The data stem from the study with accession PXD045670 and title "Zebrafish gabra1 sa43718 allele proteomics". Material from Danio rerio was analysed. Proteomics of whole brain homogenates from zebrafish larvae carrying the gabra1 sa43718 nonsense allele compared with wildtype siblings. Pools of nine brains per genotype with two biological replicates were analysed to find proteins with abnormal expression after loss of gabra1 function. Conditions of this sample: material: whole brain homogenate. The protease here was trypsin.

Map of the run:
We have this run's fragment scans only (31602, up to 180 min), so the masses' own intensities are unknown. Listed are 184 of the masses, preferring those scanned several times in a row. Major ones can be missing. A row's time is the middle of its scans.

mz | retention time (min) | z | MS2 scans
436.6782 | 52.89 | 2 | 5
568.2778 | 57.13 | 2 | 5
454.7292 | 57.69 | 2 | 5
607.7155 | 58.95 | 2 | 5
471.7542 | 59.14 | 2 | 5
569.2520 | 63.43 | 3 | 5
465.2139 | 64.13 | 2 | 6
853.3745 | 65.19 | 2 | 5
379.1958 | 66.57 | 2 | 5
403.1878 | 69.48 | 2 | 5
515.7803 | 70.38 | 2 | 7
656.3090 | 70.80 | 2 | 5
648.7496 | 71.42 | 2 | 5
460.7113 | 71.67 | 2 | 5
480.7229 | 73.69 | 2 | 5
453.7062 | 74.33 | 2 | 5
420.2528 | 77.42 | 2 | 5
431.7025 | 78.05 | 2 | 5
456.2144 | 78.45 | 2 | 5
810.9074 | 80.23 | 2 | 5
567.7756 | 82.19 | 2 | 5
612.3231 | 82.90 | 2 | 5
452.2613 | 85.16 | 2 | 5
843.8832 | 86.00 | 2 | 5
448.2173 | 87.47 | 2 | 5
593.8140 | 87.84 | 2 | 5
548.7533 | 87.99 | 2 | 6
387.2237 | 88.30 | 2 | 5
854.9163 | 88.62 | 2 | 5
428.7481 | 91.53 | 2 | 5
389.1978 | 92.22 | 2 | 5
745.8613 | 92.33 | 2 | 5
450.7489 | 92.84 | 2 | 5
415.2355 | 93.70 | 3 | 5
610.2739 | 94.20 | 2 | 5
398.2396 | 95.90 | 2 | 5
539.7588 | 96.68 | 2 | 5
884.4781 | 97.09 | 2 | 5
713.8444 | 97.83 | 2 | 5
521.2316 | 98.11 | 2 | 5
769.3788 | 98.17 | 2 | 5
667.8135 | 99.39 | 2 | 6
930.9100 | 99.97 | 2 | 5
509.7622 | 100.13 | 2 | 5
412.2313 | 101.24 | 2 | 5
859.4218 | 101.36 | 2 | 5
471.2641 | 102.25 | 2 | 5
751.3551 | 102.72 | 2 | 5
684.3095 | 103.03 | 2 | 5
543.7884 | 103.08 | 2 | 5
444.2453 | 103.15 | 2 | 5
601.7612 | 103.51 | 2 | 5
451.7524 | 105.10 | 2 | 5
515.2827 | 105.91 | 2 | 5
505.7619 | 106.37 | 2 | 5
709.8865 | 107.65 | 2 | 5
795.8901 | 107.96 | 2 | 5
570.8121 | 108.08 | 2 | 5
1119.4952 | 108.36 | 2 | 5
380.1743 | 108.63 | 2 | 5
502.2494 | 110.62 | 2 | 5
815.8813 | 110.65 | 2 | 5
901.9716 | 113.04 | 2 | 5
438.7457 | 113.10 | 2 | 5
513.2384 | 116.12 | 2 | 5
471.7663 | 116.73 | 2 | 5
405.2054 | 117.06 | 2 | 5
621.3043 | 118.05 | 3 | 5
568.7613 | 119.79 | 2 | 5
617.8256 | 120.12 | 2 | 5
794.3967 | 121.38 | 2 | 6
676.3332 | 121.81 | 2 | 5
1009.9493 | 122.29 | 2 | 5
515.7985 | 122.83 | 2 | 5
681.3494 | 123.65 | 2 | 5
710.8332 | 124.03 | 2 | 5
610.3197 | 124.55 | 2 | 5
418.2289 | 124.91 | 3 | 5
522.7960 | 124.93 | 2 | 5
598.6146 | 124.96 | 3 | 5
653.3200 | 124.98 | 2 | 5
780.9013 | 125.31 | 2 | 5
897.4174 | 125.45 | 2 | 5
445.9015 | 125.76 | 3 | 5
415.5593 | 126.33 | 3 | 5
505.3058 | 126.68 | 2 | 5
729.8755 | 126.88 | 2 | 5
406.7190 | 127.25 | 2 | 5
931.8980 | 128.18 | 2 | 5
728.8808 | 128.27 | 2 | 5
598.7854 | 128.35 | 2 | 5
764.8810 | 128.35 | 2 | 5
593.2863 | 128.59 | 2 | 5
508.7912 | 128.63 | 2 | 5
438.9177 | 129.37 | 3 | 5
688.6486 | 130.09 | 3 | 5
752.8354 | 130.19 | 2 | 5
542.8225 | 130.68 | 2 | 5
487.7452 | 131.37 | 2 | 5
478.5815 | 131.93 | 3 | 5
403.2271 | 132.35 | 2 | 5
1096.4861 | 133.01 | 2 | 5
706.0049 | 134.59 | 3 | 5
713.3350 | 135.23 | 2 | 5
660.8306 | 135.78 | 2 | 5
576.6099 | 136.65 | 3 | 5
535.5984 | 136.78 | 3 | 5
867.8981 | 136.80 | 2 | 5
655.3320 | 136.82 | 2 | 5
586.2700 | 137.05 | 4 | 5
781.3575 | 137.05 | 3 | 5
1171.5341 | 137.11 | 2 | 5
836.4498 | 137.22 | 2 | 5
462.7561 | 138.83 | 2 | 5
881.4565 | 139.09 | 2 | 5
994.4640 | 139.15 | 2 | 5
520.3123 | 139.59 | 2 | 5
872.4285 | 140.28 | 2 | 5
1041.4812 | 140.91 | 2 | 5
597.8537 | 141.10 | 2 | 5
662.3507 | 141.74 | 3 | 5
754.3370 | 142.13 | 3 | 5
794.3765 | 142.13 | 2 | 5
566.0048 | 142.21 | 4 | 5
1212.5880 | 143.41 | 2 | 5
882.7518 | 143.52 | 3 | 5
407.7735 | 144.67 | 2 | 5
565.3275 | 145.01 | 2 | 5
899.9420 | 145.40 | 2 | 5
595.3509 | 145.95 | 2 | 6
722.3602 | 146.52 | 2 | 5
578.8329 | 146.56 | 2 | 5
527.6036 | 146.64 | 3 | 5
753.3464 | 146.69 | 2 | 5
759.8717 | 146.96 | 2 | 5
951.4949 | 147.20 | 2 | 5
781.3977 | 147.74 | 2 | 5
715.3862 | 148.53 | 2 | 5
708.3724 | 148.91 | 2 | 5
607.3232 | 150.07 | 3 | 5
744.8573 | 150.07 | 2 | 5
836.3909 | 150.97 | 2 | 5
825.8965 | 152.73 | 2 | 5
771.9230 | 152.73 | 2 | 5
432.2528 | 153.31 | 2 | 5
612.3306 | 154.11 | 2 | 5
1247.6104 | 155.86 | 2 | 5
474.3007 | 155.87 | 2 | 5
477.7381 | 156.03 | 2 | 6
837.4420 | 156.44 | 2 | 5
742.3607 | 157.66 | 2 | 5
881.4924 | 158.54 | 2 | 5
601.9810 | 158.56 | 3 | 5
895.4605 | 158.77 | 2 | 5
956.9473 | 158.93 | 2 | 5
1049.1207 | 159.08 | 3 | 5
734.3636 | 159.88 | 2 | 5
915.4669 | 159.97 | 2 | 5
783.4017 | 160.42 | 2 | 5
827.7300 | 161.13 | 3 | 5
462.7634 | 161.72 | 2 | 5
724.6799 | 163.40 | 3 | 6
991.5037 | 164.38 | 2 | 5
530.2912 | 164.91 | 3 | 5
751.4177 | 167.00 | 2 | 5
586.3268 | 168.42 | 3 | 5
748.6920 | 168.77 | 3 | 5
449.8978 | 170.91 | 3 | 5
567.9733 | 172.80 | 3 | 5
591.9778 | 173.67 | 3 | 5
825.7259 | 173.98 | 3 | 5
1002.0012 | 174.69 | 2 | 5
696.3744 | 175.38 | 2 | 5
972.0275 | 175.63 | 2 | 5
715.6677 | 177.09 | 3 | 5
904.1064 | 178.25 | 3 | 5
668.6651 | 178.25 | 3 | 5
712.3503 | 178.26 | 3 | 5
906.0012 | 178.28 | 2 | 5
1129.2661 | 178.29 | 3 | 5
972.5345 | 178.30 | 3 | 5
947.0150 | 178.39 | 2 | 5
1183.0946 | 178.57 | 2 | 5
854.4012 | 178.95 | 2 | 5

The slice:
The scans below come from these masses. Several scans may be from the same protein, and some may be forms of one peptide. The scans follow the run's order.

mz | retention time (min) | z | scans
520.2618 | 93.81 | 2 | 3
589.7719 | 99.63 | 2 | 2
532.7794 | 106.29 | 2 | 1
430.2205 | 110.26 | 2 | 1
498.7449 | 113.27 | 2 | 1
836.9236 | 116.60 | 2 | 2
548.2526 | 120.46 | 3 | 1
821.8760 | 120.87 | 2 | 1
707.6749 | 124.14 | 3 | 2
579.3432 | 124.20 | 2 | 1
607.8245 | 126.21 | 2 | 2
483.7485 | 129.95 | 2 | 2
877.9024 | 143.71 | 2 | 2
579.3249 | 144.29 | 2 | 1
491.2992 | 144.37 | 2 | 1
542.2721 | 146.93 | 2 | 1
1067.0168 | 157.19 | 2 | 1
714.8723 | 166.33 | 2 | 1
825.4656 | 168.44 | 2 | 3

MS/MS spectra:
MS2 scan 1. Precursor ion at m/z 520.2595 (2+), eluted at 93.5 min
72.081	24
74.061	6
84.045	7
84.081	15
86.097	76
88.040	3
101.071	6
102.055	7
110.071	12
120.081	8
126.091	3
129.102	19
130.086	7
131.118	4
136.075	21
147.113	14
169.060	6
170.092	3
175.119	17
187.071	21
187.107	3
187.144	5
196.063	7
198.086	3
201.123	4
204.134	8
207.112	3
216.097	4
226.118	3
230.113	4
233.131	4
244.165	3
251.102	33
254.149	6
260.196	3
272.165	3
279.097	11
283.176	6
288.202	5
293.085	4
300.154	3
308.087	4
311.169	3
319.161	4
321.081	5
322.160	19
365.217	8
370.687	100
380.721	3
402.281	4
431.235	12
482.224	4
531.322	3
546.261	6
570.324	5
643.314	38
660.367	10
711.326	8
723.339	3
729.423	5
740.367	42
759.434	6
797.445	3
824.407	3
Proposed peptides:
1) GGTLTQYDGK (fairly high)
Protein: UTP--glucose-1-phosphate uridylyltransferase (ugp2a, A0A8M2B230)
Fragment annotation:
imm T	74.061
imm Q-NH3	84.045
imm K-NH3	84.081
imm L/I	86.097
imm D	88.040
imm Q	101.071
y1-H2O	129.102
y1-NH3	130.086
imm Y	136.075
y1	147.113
y2-NH3	187.107
b3-H2O	198.086
y2	204.134
b3	216.097
b4-H2O	311.169
y3	319.161
y4	482.224
y6	711.326
y7	824.407
Probable co-eluting peptide: EGIPPDQQR [z=2] - y1 175.119, b2 187.071, b3 300.154, y3 431.235, y4 546.261, y5 643.314, y6 740.367

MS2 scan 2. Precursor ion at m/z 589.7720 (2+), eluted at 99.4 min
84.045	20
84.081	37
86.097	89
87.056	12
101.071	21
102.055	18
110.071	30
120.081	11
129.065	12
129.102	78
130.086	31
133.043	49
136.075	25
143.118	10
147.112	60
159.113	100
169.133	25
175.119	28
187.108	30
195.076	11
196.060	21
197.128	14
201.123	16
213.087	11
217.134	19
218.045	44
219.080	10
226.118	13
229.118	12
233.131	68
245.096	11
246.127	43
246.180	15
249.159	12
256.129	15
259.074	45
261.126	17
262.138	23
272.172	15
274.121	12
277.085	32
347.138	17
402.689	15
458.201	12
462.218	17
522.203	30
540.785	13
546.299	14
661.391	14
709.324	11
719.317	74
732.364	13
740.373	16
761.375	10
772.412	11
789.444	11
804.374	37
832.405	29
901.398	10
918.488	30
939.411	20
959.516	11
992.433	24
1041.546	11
Proposed peptides:
1) SVC[+57.0215]LGAEAEDK (high)
Protein: Nucleophosmin (npm1b, A0A8M2BKD3)
Fragment annotation:
imm E-H2O	84.045
imm K-NH3	84.081
imm L/I	86.097
imm E	102.055
y1-H2O	129.102
y1-NH3	130.086
imm C(cam)	133.043
y1	147.112
a2	159.113
b2	187.108
y2	262.138
b3	347.138
y4	462.218
y7	719.317
y8	832.405
y9	992.433

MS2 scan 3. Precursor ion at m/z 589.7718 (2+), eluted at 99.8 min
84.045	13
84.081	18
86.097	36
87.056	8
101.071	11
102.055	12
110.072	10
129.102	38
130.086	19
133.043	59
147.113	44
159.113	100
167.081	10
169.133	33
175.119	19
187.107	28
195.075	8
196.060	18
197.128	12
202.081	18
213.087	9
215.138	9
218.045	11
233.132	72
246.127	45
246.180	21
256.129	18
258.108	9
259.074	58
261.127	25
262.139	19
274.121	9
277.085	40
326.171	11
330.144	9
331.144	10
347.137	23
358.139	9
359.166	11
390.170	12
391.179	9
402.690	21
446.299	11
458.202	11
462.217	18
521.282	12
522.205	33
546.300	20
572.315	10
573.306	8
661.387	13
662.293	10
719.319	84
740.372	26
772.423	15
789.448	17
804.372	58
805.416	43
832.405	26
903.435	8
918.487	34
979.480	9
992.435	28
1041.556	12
The same precursor as scan 2 and at about the same time. Recurring here: scan 2's b2, b3, y1, y2, y4, y7, y8 and y9.
Proposed peptides:
1) SVC[+57.0215]LGAEAEDK (high)
Protein: Nucleophosmin (npm1b, A0A8M2BKD3)
Fragment annotation:
imm E-H2O	84.045
imm K-NH3	84.081
imm L/I	86.097
imm E	102.055
y1-H2O	129.102
y1-NH3	130.086
imm C(cam)	133.043
y1	147.113
a2	159.113
b2	187.107
internal GAE	258.108
y2	262.139
internal C[+57.0215]LG	331.144
b3	347.137
y3	391.179
y4	462.217
y6	662.293
y7	719.319
y8	832.405
y9	992.435
Probable co-eluting peptide: M[+15.9949]LEQNTSIVK [z=2] - y2 246.180, b2 261.127, b3 390.170, y4 446.299, y6 661.387, y7 789.448, y8 918.487

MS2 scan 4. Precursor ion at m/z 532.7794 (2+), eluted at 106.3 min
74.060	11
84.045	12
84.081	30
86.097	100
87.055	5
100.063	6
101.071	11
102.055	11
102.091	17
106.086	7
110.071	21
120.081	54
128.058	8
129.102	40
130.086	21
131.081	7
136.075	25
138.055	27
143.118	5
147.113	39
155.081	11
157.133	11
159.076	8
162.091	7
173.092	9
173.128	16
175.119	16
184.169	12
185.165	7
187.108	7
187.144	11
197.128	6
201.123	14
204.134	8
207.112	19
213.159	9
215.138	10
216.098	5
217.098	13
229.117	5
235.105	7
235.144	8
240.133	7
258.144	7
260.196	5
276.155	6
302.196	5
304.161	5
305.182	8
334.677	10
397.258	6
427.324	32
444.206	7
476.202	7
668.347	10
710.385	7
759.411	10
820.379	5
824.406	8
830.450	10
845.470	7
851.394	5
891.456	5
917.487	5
Proposed peptides:
1) FSAGAAYHLK (high)
Protein: Syncollin (sycn.1, E7FFZ6)
Fragment annotation:
imm K-NH3	84.081
imm L/I	86.097
imm H	110.071
imm F	120.081
y1-H2O	129.102
y1-NH3	130.086
imm Y	136.075
y1	147.113
a2	207.112
internal SAG	216.098
b2-H2O	217.098
b2	235.105
y2	260.196
y3	397.258
y7	759.411
y8	830.450
y9	917.487

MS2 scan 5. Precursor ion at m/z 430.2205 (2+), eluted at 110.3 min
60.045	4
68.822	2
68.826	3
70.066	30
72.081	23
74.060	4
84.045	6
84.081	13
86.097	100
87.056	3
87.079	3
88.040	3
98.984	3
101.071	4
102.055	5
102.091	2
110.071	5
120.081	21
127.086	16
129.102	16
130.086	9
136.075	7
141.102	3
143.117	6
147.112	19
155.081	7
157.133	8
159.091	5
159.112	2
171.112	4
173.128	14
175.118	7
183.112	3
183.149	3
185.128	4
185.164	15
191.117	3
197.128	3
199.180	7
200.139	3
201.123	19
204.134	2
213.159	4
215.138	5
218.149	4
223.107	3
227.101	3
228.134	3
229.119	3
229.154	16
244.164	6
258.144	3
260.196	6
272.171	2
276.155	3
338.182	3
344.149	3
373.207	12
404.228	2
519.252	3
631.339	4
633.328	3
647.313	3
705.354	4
Proposed peptides:
1) GPSVDWAK (high)
Protein: UTP--glucose-1-phosphate uridylyltransferase (ugp2a, A0A8M2B230)
Fragment annotation:
imm S	60.045
imm P	70.066
imm V	72.081
imm K-NH3	84.081
imm D	88.040
a2	127.086
y1-H2O	129.102
y1-NH3	130.086
y1	147.112
b2	155.081
imm W	159.091
y2-H2O	200.139
y2-NH3	201.123
y2	218.149
y3	404.228
y4	519.252
y6	705.354

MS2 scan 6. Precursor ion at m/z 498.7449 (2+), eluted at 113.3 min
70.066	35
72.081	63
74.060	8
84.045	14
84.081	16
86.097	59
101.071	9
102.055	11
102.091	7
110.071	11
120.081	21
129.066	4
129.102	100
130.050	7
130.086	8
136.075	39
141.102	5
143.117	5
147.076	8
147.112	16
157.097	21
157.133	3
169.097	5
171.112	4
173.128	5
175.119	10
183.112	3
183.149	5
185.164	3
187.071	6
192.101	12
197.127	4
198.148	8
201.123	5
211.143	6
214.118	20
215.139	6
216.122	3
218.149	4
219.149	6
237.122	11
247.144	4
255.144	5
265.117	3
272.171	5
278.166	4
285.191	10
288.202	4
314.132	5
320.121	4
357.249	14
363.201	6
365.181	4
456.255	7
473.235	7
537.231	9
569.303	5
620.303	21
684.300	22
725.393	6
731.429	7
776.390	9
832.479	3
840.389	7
Proposed peptides:
1) GVGVFGDM[+15.9949]AK (high)
Protein: Methionine--tRNA ligase, cytoplasmic (mars1, A0AB32TPL0)
Fragment annotation:
imm V	72.081
imm K-NH3	84.081
imm F	120.081
a2	129.102
y1-NH3	130.086
y1	147.112
b2	157.097
y2-NH3	201.123
b3	214.118
y2	218.149
internal FGD	320.121
y3	365.181
y5-CH4SO	473.235
y5	537.231
y6-CH4SO	620.303
y6	684.300
y8-CH4SO	776.390
y8	840.389

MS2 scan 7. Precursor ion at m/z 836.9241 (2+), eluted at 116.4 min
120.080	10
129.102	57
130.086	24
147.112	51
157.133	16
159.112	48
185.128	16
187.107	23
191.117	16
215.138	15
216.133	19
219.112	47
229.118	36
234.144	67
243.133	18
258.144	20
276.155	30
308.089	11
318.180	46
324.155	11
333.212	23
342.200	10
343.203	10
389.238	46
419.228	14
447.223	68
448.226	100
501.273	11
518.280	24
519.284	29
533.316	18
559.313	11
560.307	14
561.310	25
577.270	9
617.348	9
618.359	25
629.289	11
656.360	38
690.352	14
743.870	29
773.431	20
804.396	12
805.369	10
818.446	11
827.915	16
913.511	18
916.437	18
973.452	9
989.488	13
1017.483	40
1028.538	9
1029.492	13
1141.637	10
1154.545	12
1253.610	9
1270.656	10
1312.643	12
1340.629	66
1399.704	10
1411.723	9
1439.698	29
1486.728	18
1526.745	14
Proposed peptides:
1) SVSEELDRTPPEVSK (high)
Protein: Splicing factor 3B subunit 3 (sf3b3, Q1LVE8)
Fragment annotation:
y1-H2O	129.102
y1-NH3	130.086
y1	147.112
a2	159.112
b2	187.107
y2-H2O	216.133
y2	234.144
internal PPE	324.155
y3	333.212
y5	559.313
y6	656.360
y13^2	743.870
parent-H2O^2	827.915
y8	913.511
b8	916.437
a9	989.488
b9	1017.483
y9	1028.538
y11	1270.656
a12	1312.643
b12	1340.629
y12	1399.704
b13	1439.698
y13	1486.728

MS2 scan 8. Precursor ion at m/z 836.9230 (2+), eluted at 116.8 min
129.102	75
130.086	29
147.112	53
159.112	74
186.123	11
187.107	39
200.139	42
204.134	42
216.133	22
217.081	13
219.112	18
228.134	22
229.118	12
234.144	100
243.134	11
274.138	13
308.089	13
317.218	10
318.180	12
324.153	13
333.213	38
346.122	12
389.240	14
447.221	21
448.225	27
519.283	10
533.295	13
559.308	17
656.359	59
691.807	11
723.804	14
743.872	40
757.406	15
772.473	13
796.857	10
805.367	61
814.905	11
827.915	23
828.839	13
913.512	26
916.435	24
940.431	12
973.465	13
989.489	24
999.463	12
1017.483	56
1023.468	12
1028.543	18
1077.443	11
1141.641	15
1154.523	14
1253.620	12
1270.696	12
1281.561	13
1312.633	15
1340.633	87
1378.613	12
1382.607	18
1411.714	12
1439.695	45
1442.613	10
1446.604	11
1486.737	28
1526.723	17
The same precursor as scan 7 and at about the same time. The peaks in common include scan 7's y2, y3, y5, y6, y8, y9, y13 and y13^2.
Proposed peptides:
1) SVSEELDRTPPEVSK (high)
Protein: Splicing factor 3B subunit 3 (sf3b3, Q1LVE8)
Fragment annotation:
y1-H2O	129.102
y1-NH3	130.086
y1	147.112
a2	159.112
b2	187.107
y2-H2O	216.133
internal SE	217.081
internal LD	229.118
y2	234.144
internal EL	243.134
b3	274.138
internal PPE	324.153
y3	333.213
internal SEE	346.122
y5	559.308
y6	656.359
y13^2	743.872
y7	757.406
parent-H2O^2	827.915
y8	913.512
b8	916.435
a9	989.489
b9-H2O	999.463
b9	1017.483
y9	1028.543
a12	1312.633
b12	1340.633
b13	1439.695
y13	1486.737
b14	1526.723

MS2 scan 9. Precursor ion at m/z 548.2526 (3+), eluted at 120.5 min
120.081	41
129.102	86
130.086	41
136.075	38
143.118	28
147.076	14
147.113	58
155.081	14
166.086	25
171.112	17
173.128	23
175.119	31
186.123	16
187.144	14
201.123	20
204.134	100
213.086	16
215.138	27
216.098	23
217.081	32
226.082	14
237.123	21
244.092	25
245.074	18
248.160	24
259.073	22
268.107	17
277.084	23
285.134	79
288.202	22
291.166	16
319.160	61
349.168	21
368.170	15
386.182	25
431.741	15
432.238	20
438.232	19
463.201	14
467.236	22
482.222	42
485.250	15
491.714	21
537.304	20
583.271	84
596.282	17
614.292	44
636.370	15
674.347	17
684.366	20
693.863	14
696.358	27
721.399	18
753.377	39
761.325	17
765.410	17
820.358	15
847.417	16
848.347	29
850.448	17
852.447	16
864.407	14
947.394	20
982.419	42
Proposed peptides:
1) FHTVEM[+15.9949]EGLTYDGK (high)
Protein: Nucleophosmin (npm1b, A0A8M2BKD3)
Fragment annotation:
imm F	120.081
y1-H2O	129.102
y1-NH3	130.086
imm Y	136.075
internal GL-CO	143.118
y1	147.113
internal GL	171.112
internal TV-CO	173.128
y2-H2O	186.123
internal LT-CO	187.144
internal TV	201.123
y2	204.134
internal LT	215.138
internal EM[+15.9949]-H2O	259.073
internal EM[+15.9949]	277.084
b2	285.134
y3	319.160
b3-H2O	368.170
b3	386.182
b4-H2O	467.236
y4	482.222
b4	485.250
y5	583.271
b5-H2O	596.282
b5	614.292
y6	696.358
y7	753.377
b6	761.325
y8-H2O	864.407
b8	947.394

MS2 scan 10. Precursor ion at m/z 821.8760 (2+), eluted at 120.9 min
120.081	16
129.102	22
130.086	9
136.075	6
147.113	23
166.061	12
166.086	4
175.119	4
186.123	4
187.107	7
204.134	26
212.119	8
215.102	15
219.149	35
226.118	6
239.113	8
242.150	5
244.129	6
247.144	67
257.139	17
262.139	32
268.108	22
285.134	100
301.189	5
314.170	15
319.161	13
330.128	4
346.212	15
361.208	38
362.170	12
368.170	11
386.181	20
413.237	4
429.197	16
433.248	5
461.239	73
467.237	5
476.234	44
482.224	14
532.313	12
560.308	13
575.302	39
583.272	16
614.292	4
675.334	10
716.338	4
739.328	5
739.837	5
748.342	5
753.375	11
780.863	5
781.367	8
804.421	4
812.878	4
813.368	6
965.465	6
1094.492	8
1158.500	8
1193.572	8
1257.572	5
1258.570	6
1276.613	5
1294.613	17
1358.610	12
Same neutral mass as scan 9, in a different charge state and at about the same time. Shared peaks include that scan's b3, b5, y1, y2, y3, y4, y5 and y7.
Proposed peptides:
1) FHTVEM[+15.9949]EGLTYDGK (high)
Protein: Nucleophosmin (npm1b, A0A8M2BKD3)
Fragment annotation:
imm F	120.081
y1-H2O	129.102
y1-NH3	130.086
imm Y	136.075
y1	147.113
y2-H2O	186.123
y2-NH3	187.107
y2	204.134
a2	257.139
b2	285.134
y3	319.161
b3-H2O	368.170
b3	386.181
b4-H2O	467.237
y4	482.224
y5	583.272
b5	614.292
y13-CH4SO^2	716.338
y13-H2O^2	739.328
y13^2	748.342
y7	753.375
parent-NH3^2	813.368
y10-CH4SO	1094.492
y10	1158.500
y11-CH4SO	1193.572
y11	1257.572
y11+i	1258.570
y12-CH4SO	1294.613
y12	1358.610

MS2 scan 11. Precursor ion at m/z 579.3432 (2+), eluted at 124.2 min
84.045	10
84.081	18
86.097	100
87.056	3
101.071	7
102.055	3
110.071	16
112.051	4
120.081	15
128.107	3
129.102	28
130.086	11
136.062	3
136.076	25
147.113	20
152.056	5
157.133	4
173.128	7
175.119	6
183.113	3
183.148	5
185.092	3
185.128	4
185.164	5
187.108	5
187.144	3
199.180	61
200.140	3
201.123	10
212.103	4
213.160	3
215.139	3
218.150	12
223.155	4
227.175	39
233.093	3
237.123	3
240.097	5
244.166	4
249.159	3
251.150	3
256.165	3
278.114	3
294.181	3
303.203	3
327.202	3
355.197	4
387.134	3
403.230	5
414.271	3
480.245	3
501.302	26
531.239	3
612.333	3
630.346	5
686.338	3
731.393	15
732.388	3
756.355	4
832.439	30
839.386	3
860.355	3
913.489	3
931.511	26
Proposed peptides:
1) LLVTTEPTGVK (high)
Protein: Trafficking regulator of GLUT4 (SLC2A4) 1a (trarg1a, A0A8M2B4G6)
Fragment annotation:
imm E-H2O	84.045
imm K-NH3	84.081
imm L/I	86.097
imm E	102.055
y1-H2O	129.102
y1-NH3	130.086
y1	147.113
internal VT-CO	173.128
internal VT-H2O	183.113
internal LV-CO	185.164
a2	199.180
internal VT	201.123
internal LV	213.160
b2	227.175
y3	303.203
internal PTGV	355.197
y5	501.302
y6-H2O	612.333
y6	630.346
y7	731.393
y8	832.439
y9-H2O	913.489
y9	931.511

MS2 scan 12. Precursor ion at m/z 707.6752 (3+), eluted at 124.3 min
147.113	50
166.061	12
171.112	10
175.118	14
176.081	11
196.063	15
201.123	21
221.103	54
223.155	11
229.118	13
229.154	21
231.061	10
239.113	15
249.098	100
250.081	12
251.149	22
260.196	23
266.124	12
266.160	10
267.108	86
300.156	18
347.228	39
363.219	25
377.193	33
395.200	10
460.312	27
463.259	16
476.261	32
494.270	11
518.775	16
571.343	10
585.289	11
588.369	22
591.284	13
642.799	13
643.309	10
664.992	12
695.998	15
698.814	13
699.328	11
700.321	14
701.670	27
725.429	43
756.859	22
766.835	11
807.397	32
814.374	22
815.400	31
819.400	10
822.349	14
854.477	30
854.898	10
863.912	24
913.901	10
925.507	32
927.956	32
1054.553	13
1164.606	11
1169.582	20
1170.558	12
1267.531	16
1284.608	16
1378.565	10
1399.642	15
Proposed peptides:
1) EHKVDLDDDEAEHQLSLK (high)
Protein: Nucleophosmin (npm1b, A0A8M2BKD3)
Fragment annotation:
y1	147.113
internal LS	201.123
internal DL	229.118
internal DD	231.061
a2	239.113
b2-H2O	249.098
y2	260.196
internal HQ	266.124
internal HK	266.160
b2	267.108
y3	347.228
y6^2	363.219
b3-H2O	377.193
b3	395.200
y4	460.312
y8^2	463.259
b4-H2O	476.261
b4	494.270
y9-H2O^2	518.775
y5-NH3	571.343
y10^2	585.289
y5	588.369
b5-H2O	591.284
y11^2	642.799
y12^2	700.321
parent-H2O^3	701.670
y6	725.429
y13^2	756.859
y14^2	814.374
b7-H2O	819.400
b14-H2O^2	822.349
y7	854.477
y15-H2O^2	854.898
y15^2	863.912
y8	925.507
y16^2	927.956
y9	1054.553
y10	1169.582
b11	1267.531
y11	1284.608
b12-H2O	1378.565
y12	1399.642

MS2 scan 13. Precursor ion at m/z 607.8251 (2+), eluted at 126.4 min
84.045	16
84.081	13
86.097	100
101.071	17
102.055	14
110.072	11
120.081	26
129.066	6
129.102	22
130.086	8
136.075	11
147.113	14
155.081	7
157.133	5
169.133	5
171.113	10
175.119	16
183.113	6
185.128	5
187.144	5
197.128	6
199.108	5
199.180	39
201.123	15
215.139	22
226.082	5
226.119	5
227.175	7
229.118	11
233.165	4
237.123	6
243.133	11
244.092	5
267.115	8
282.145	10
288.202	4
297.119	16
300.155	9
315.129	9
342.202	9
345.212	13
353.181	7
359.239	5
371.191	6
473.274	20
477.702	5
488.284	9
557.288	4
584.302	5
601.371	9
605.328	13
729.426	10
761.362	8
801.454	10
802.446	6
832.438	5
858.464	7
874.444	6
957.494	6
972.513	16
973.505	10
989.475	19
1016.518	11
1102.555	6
Proposed peptides:
1) LENEQIEALR (high)
Protein: Methionine--tRNA ligase, cytoplasmic (mars1, A0AB32TPL0)
Fragment annotation:
imm E-H2O	84.045
imm L/I	86.097
imm Q	101.071
imm E	102.055
y1	175.119
a2	215.139
b2	243.133
y2	288.202
internal EQI-H2O	353.181
y3	359.239
internal EQI	371.191
y4	488.284
y5	601.371
y6	729.426
y7	858.464
y8	972.513

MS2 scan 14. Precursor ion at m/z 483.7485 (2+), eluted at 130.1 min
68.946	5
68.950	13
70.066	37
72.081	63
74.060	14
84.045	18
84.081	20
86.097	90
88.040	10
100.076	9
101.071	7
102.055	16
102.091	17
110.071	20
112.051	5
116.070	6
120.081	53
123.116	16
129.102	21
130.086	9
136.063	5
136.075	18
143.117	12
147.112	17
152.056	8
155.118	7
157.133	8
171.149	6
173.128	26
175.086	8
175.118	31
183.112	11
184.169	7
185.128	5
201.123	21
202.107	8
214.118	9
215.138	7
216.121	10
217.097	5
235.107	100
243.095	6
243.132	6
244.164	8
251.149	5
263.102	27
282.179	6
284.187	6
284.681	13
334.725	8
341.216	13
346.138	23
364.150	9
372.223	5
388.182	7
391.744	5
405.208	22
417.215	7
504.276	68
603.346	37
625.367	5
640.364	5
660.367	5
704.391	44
Proposed peptides:
1) DFTVVTER (high)
Protein: Methionine--tRNA ligase, cytoplasmic (mars1, A0AB32TPL0)
Fragment annotation:
imm V	72.081
imm T	74.060
imm E-H2O	84.045
a1	88.040
imm E	102.055
imm F	120.081
internal TV-CO	173.128
y1	175.118
internal TV-H2O	183.112
internal TV	201.123
a2	235.107
b2	263.102
b3-H2O	346.138
b3	364.150
y3-NH3	388.182
y3	405.208
y4	504.276
y5	603.346
y6	704.391

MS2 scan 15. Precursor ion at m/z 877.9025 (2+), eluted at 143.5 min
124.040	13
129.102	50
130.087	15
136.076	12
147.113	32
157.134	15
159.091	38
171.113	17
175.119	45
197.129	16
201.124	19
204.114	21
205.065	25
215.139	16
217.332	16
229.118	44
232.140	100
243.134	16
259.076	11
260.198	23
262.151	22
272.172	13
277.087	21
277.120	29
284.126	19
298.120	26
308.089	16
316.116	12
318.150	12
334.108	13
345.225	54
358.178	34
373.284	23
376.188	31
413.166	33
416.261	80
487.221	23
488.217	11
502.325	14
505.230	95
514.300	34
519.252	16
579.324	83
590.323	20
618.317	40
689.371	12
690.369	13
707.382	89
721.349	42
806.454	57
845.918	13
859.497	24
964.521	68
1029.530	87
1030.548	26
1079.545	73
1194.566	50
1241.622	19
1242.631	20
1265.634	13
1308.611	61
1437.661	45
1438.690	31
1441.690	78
Proposed peptides:
1) IGM[+15.9949]ENDDSAVQYAIGR (high)
Protein: Cleavage stimulation factor subunit 1 isoform X1 (cstf1, A0AC58GPE7)
Fragment annotation:
imm Y	136.076
b2	171.113
y1	175.119
internal GM[+15.9949]	205.065
y2	232.140
internal M[+15.9949]E-H2O	259.076
internal M[+15.9949]E	277.087
b3	318.150
internal GM[+15.9949]E	334.108
y3	345.225
y4	416.261
y5	579.324
y6	707.382
y7	806.454
y9	964.521
y10	1079.545
y11	1194.566
y12	1308.611
y13	1437.661

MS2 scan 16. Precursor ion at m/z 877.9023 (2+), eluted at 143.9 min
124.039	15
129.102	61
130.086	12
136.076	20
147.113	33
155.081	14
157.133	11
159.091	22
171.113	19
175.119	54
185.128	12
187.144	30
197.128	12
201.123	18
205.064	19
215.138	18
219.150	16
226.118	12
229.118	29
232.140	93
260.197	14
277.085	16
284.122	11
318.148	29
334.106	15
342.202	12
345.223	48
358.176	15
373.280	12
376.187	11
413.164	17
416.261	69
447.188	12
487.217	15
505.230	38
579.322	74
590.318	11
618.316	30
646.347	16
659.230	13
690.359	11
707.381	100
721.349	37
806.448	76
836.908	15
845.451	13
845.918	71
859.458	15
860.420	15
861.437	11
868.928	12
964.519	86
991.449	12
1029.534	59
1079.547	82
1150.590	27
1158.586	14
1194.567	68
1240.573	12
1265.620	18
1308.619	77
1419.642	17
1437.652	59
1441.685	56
The same precursor as scan 15 and at about the same time. Recurring here: scan 15's y5, y6, y7, y9, y10, y11, y12 and y13.
Proposed peptides:
1) IGM[+15.9949]ENDDSAVQYAIGR (high)
Protein: Cleavage stimulation factor subunit 1 isoform X1 (cstf1, A0AC58GPE7)
Fragment annotation:
imm Y	136.076
internal AI-CO	157.133
b2	171.113
y1	175.119
internal AI	185.128
internal GM[+15.9949]	205.064
y2	232.140
internal M[+15.9949]E	277.085
b3	318.148
internal GM[+15.9949]E	334.106
y3	345.223
y4	416.261
b4	447.188
y5	579.322
b6-NH3	659.230
y6-NH3	690.359
y6	707.381
y7	806.448
y9	964.519
y10	1079.547
y11	1194.567
y12	1308.619
y13-H2O	1419.642
y13	1437.652

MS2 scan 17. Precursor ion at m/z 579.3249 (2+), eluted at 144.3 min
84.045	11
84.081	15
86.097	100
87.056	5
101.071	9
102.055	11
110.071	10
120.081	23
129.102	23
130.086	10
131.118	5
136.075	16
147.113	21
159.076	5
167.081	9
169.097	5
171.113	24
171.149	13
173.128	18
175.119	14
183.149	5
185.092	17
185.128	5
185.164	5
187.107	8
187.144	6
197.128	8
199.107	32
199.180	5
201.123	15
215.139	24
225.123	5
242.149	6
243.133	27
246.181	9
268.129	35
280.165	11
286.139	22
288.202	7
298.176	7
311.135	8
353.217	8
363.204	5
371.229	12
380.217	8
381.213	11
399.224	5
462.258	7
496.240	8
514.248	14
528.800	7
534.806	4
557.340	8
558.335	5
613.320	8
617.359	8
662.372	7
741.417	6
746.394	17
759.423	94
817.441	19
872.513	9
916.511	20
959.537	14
Proposed peptides:
1) TPSIPSLSEVK (high)
Protein: Nucleophosmin (npm1b, A0A8M2BKD3)
Fragment annotation:
imm E-H2O	84.045
imm K-NH3	84.081
imm L/I	86.097
imm E	102.055
y1-H2O	129.102
y1-NH3	130.086
y1	147.113
internal PS-H2O	167.081
a2	171.113
internal SI-CO	173.128
internal PS	185.092
b2	199.107
internal SI	201.123
y2	246.181
b3-H2O	268.129
internal PSI-H2O	280.165
b3	286.139
internal PSI	298.176
a4	371.229
y7^2	380.217
b4-H2O	381.213
b4	399.224
y4	462.258
internal PSLSE	514.248
y10^2	528.800
internal PSLSEV	613.320
y6	662.372
y7-H2O	741.417
y7	759.423
y8	872.513
y9	959.537

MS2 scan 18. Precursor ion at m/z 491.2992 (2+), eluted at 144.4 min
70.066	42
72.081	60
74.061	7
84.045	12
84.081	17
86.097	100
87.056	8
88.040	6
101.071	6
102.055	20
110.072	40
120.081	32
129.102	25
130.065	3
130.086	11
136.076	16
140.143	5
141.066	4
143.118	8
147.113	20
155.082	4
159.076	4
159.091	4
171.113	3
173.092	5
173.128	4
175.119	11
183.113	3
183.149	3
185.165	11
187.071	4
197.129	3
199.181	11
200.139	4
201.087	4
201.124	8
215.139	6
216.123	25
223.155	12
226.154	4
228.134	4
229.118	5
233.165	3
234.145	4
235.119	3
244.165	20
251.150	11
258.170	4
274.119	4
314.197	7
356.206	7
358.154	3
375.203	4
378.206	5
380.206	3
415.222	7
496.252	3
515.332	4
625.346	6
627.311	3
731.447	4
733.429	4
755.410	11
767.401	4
Proposed peptides:
1) HLFLNLPK (high)
Protein: Methionine--tRNA ligase, cytoplasmic (mars1, A0AB32TPL0)
Fragment annotation:
imm P	70.066
imm K-NH3	84.081
imm L/I	86.097
imm N	87.056
imm H	110.072
imm F	120.081
y1-H2O	129.102
y1-NH3	130.086
y1	147.113
internal LN-CO	200.139
a2	223.155
y2-H2O	226.154
internal LN	228.134
y2	244.165
b2	251.150
internal FLN	375.203
b3-H2O	380.206
b5	625.346
y6	731.447

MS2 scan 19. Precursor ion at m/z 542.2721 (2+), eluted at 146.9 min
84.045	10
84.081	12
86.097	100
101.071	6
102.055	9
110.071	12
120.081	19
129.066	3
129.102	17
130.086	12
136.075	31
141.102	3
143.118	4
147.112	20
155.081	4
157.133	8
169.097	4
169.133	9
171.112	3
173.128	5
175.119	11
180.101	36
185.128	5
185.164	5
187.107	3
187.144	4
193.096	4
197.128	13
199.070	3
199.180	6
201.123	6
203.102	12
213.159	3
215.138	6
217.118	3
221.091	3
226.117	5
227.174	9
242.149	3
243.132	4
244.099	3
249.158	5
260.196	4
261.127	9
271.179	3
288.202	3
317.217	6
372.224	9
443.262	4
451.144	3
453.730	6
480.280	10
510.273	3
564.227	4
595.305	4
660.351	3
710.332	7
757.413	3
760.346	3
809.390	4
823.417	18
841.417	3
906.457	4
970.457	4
Proposed peptides:
1) LM[+15.9949]LDDYGIK (high)
Protein: LEM_emerin domain-containing protein isoform X1 (si:ch211-150o23.2, A0AC58G7D0)
Fragment annotation:
imm K-NH3	84.081
imm L/I	86.097
y1-H2O	129.102
y1-NH3	130.086
imm Y	136.075
internal GI-CO	143.118
y1	147.112
internal GI	171.112
internal YG-CO	193.096
b2-CH4SO	197.128
internal YG	221.091
y2	260.196
b2	261.127
y3	317.217
internal DDYG	451.144
y4	480.280
parent-CH4SO^2	510.273
y5	595.305
y6	710.332
b7-CH4SO	760.346
y7	823.417
y8-CH4SO	906.457
y8	970.457

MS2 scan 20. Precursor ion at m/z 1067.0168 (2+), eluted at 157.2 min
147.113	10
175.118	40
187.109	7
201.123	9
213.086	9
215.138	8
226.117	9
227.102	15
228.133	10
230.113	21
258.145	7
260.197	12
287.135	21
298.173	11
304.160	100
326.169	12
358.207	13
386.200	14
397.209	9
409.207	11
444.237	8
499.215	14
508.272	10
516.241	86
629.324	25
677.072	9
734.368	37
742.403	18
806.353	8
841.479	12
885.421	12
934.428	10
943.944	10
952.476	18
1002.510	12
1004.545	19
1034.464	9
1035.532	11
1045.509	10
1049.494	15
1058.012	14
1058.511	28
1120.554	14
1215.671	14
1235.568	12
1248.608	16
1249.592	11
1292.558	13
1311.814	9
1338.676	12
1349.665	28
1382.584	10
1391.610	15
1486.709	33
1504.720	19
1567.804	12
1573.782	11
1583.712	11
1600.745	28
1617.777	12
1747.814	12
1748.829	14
Proposed peptides:
1) TQGVFNHTEDYVLLPDER (high)
Protein: Cleavage stimulation factor subunit 1 isoform X1 (cstf1, A0AC58GPE7)
Fragment annotation:
y1	175.118
b2-NH3	213.086
b2	230.113
b3	287.135
y2	304.160
internal LPD	326.169
a4	358.207
b4	386.200
y4-NH3	499.215
y4	516.241
y5	629.324
y6	742.403
y7	841.479
b8	885.421
y16-NH3^2	943.944
y16^2	952.476
y8	1004.545
parent-H2O^2	1058.012
parent-NH3^2	1058.511
y10	1248.608
b11	1292.558
y11	1349.665
b12	1391.610
y12	1486.709
b13	1504.720
y13-NH3	1583.712
y13	1600.745
b14	1617.777
y14	1747.814
y14+i	1748.829

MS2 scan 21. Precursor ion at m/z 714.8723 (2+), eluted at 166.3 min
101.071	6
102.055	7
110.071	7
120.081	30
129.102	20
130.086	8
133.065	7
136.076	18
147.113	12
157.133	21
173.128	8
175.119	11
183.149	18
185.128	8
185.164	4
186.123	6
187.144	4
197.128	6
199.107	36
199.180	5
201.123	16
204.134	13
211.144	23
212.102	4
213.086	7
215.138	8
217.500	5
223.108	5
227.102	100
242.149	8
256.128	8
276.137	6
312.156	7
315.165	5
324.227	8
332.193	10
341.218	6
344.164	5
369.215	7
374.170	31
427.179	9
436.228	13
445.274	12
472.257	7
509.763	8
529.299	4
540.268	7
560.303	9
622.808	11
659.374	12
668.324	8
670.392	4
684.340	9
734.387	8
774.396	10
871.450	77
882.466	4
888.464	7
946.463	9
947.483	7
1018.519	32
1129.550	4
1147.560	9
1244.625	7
Proposed peptides:
1) ALPEFPDVDLQGK (high)
Protein: MHC class II regulatory factor RFX1a isoform X1 (rfx1a, A0AB32TDC9)
Fragment annotation:
imm Q	101.071
imm E	102.055
imm F	120.081
y1-H2O	129.102
y1-NH3	130.086
y1	147.113
a2	157.133
b2	185.128
y2-H2O	186.123
y2	204.134
internal PDV	312.156
y3-NH3	315.165
y3	332.193
internal PEF	374.170
internal PDVD	427.179
y8^2	436.228
y4	445.274
y9^2	509.763
internal PDVDL	540.268
y5	560.303
y11^2	622.808
y6	659.374
internal PDVDLQ	668.324
y7	774.396
y8	871.450
y9	1018.519
y10-H2O	1129.550
y10	1147.560
y11	1244.625

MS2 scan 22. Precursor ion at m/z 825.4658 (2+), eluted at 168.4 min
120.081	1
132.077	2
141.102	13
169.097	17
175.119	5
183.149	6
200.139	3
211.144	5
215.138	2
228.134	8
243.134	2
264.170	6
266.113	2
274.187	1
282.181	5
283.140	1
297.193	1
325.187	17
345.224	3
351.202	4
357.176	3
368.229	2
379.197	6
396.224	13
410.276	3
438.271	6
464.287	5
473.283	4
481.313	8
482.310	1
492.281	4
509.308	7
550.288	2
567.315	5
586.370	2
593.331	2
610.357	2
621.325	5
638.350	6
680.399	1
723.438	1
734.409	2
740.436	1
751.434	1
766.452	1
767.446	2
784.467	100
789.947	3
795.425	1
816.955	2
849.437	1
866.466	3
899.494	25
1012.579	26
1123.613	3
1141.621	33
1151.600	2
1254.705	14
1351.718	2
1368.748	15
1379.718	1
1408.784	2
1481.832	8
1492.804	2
Proposed peptides:
1) VQKGLLMELLQSYK (low)
2) PLAVGELVQRWPER (very low)
Different peptides fit this precursor.
Protein: Actin filament-associated protein 1-like 2 (afap1l2, A0A8M9QN06), if the peptide is right
Fragment annotation for the first candidate:
a2	200.139
b2	228.134
y3-H2O	379.197
b4-NH3	396.224
b5-NH3	509.308
y5-NH3	621.325
y5	638.350
y6-NH3	734.409
y6	751.434
parent-NH3^2	816.955
b8	899.494
b9	1012.579

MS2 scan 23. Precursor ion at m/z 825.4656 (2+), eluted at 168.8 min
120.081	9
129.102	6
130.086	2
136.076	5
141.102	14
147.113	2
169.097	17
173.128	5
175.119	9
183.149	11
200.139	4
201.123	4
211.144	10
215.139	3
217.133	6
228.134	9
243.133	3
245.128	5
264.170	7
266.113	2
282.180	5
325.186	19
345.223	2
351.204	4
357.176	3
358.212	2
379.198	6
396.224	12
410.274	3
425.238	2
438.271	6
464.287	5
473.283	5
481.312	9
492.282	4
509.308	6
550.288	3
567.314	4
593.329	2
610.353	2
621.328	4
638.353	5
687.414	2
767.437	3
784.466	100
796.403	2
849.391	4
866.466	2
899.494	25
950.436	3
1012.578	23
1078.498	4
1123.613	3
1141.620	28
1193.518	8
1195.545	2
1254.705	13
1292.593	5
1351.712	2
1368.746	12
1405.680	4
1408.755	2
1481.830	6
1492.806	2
Proposed peptides:
1) VQKGLLMELLQSYK (fairly high)
Protein: Actin filament-associated protein 1-like 2 (afap1l2, A0A8M9QN06)
Fragment annotation:
y1-H2O	129.102
y1-NH3	130.086
imm Y	136.076
y1	147.113
a2	200.139
b2	228.134
y3-H2O	379.198
b4-NH3	396.224
b5-NH3	509.308
y10-H2O^2	610.353
y5-NH3	621.328
y5	638.353
b8	899.494
b9	1012.578

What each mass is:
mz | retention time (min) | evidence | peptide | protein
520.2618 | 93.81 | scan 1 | GGTLTQYDGK | ugp2a
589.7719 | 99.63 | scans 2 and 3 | SVC[+57.0215]LGAEAEDK | npm1b
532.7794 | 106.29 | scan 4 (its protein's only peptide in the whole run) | FSAGAAYHLK | sycn.1 (rests on one peptide)
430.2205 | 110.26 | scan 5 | GPSVDWAK | ugp2a
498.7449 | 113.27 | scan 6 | GVGVFGDM[+15.9949]AK | mars1
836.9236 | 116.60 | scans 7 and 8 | SVSEELDRTPPEVSK | sf3b3
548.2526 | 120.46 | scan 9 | FHTVEM[+15.9949]EGLTYDGK | npm1b
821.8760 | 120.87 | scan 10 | FHTVEM[+15.9949]EGLTYDGK | npm1b
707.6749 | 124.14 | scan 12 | EHKVDLDDDEAEHQLSLK | npm1b
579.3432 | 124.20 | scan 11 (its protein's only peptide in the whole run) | LLVTTEPTGVK | trarg1a (rests on one peptide)
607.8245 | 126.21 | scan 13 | LENEQIEALR | mars1
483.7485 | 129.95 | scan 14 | DFTVVTER | mars1
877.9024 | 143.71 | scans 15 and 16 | IGM[+15.9949]ENDDSAVQYAIGR | cstf1
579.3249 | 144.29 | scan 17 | TPSIPSLSEVK | npm1b
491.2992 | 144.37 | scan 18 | HLFLNLPK | mars1
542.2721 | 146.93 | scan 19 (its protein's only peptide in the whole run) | LM[+15.9949]LDDYGIK | si:ch211-150o23.2 (rests on one peptide)
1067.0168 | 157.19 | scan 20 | TQGVFNHTEDYVLLPDER | cstf1
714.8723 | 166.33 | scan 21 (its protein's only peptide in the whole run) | ALPEFPDVDLQGK | rfx1a (rests on one peptide)
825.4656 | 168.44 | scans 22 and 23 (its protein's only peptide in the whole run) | VQKGLLMELLQSYK | afap1l2 (rests on one peptide)

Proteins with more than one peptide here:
- Scans 1 and 5: 2 peptides of UTP--glucose-1-phosphate uridylyltransferase (ugp2a, A0A8M2B230). These scans cover residues 122-129 and 344-353 of its 560 residues.
- Scans 2, 3, 9, 10, 12 and 17: 4 peptides of Nucleophosmin (npm1b, A0A8M2BKD3). These scans cover residues 26-68 and 241-251 of its 299 residues.
- Scans 6, 13, 14 and 18: 4 peptides of Methionine--tRNA ligase, cytoplasmic (mars1, A0AB32TPL0). These scans cover residues 273-280, 476-483, 626-635 and 835-844 of its 942 residues.
- Scans 15, 16 and 20: 2 peptides of Cleavage stimulation factor subunit 1 isoform X1 (cstf1, A0AC58GPE7). These scans cover residues 56-71 and 357-374 of its 431 residues.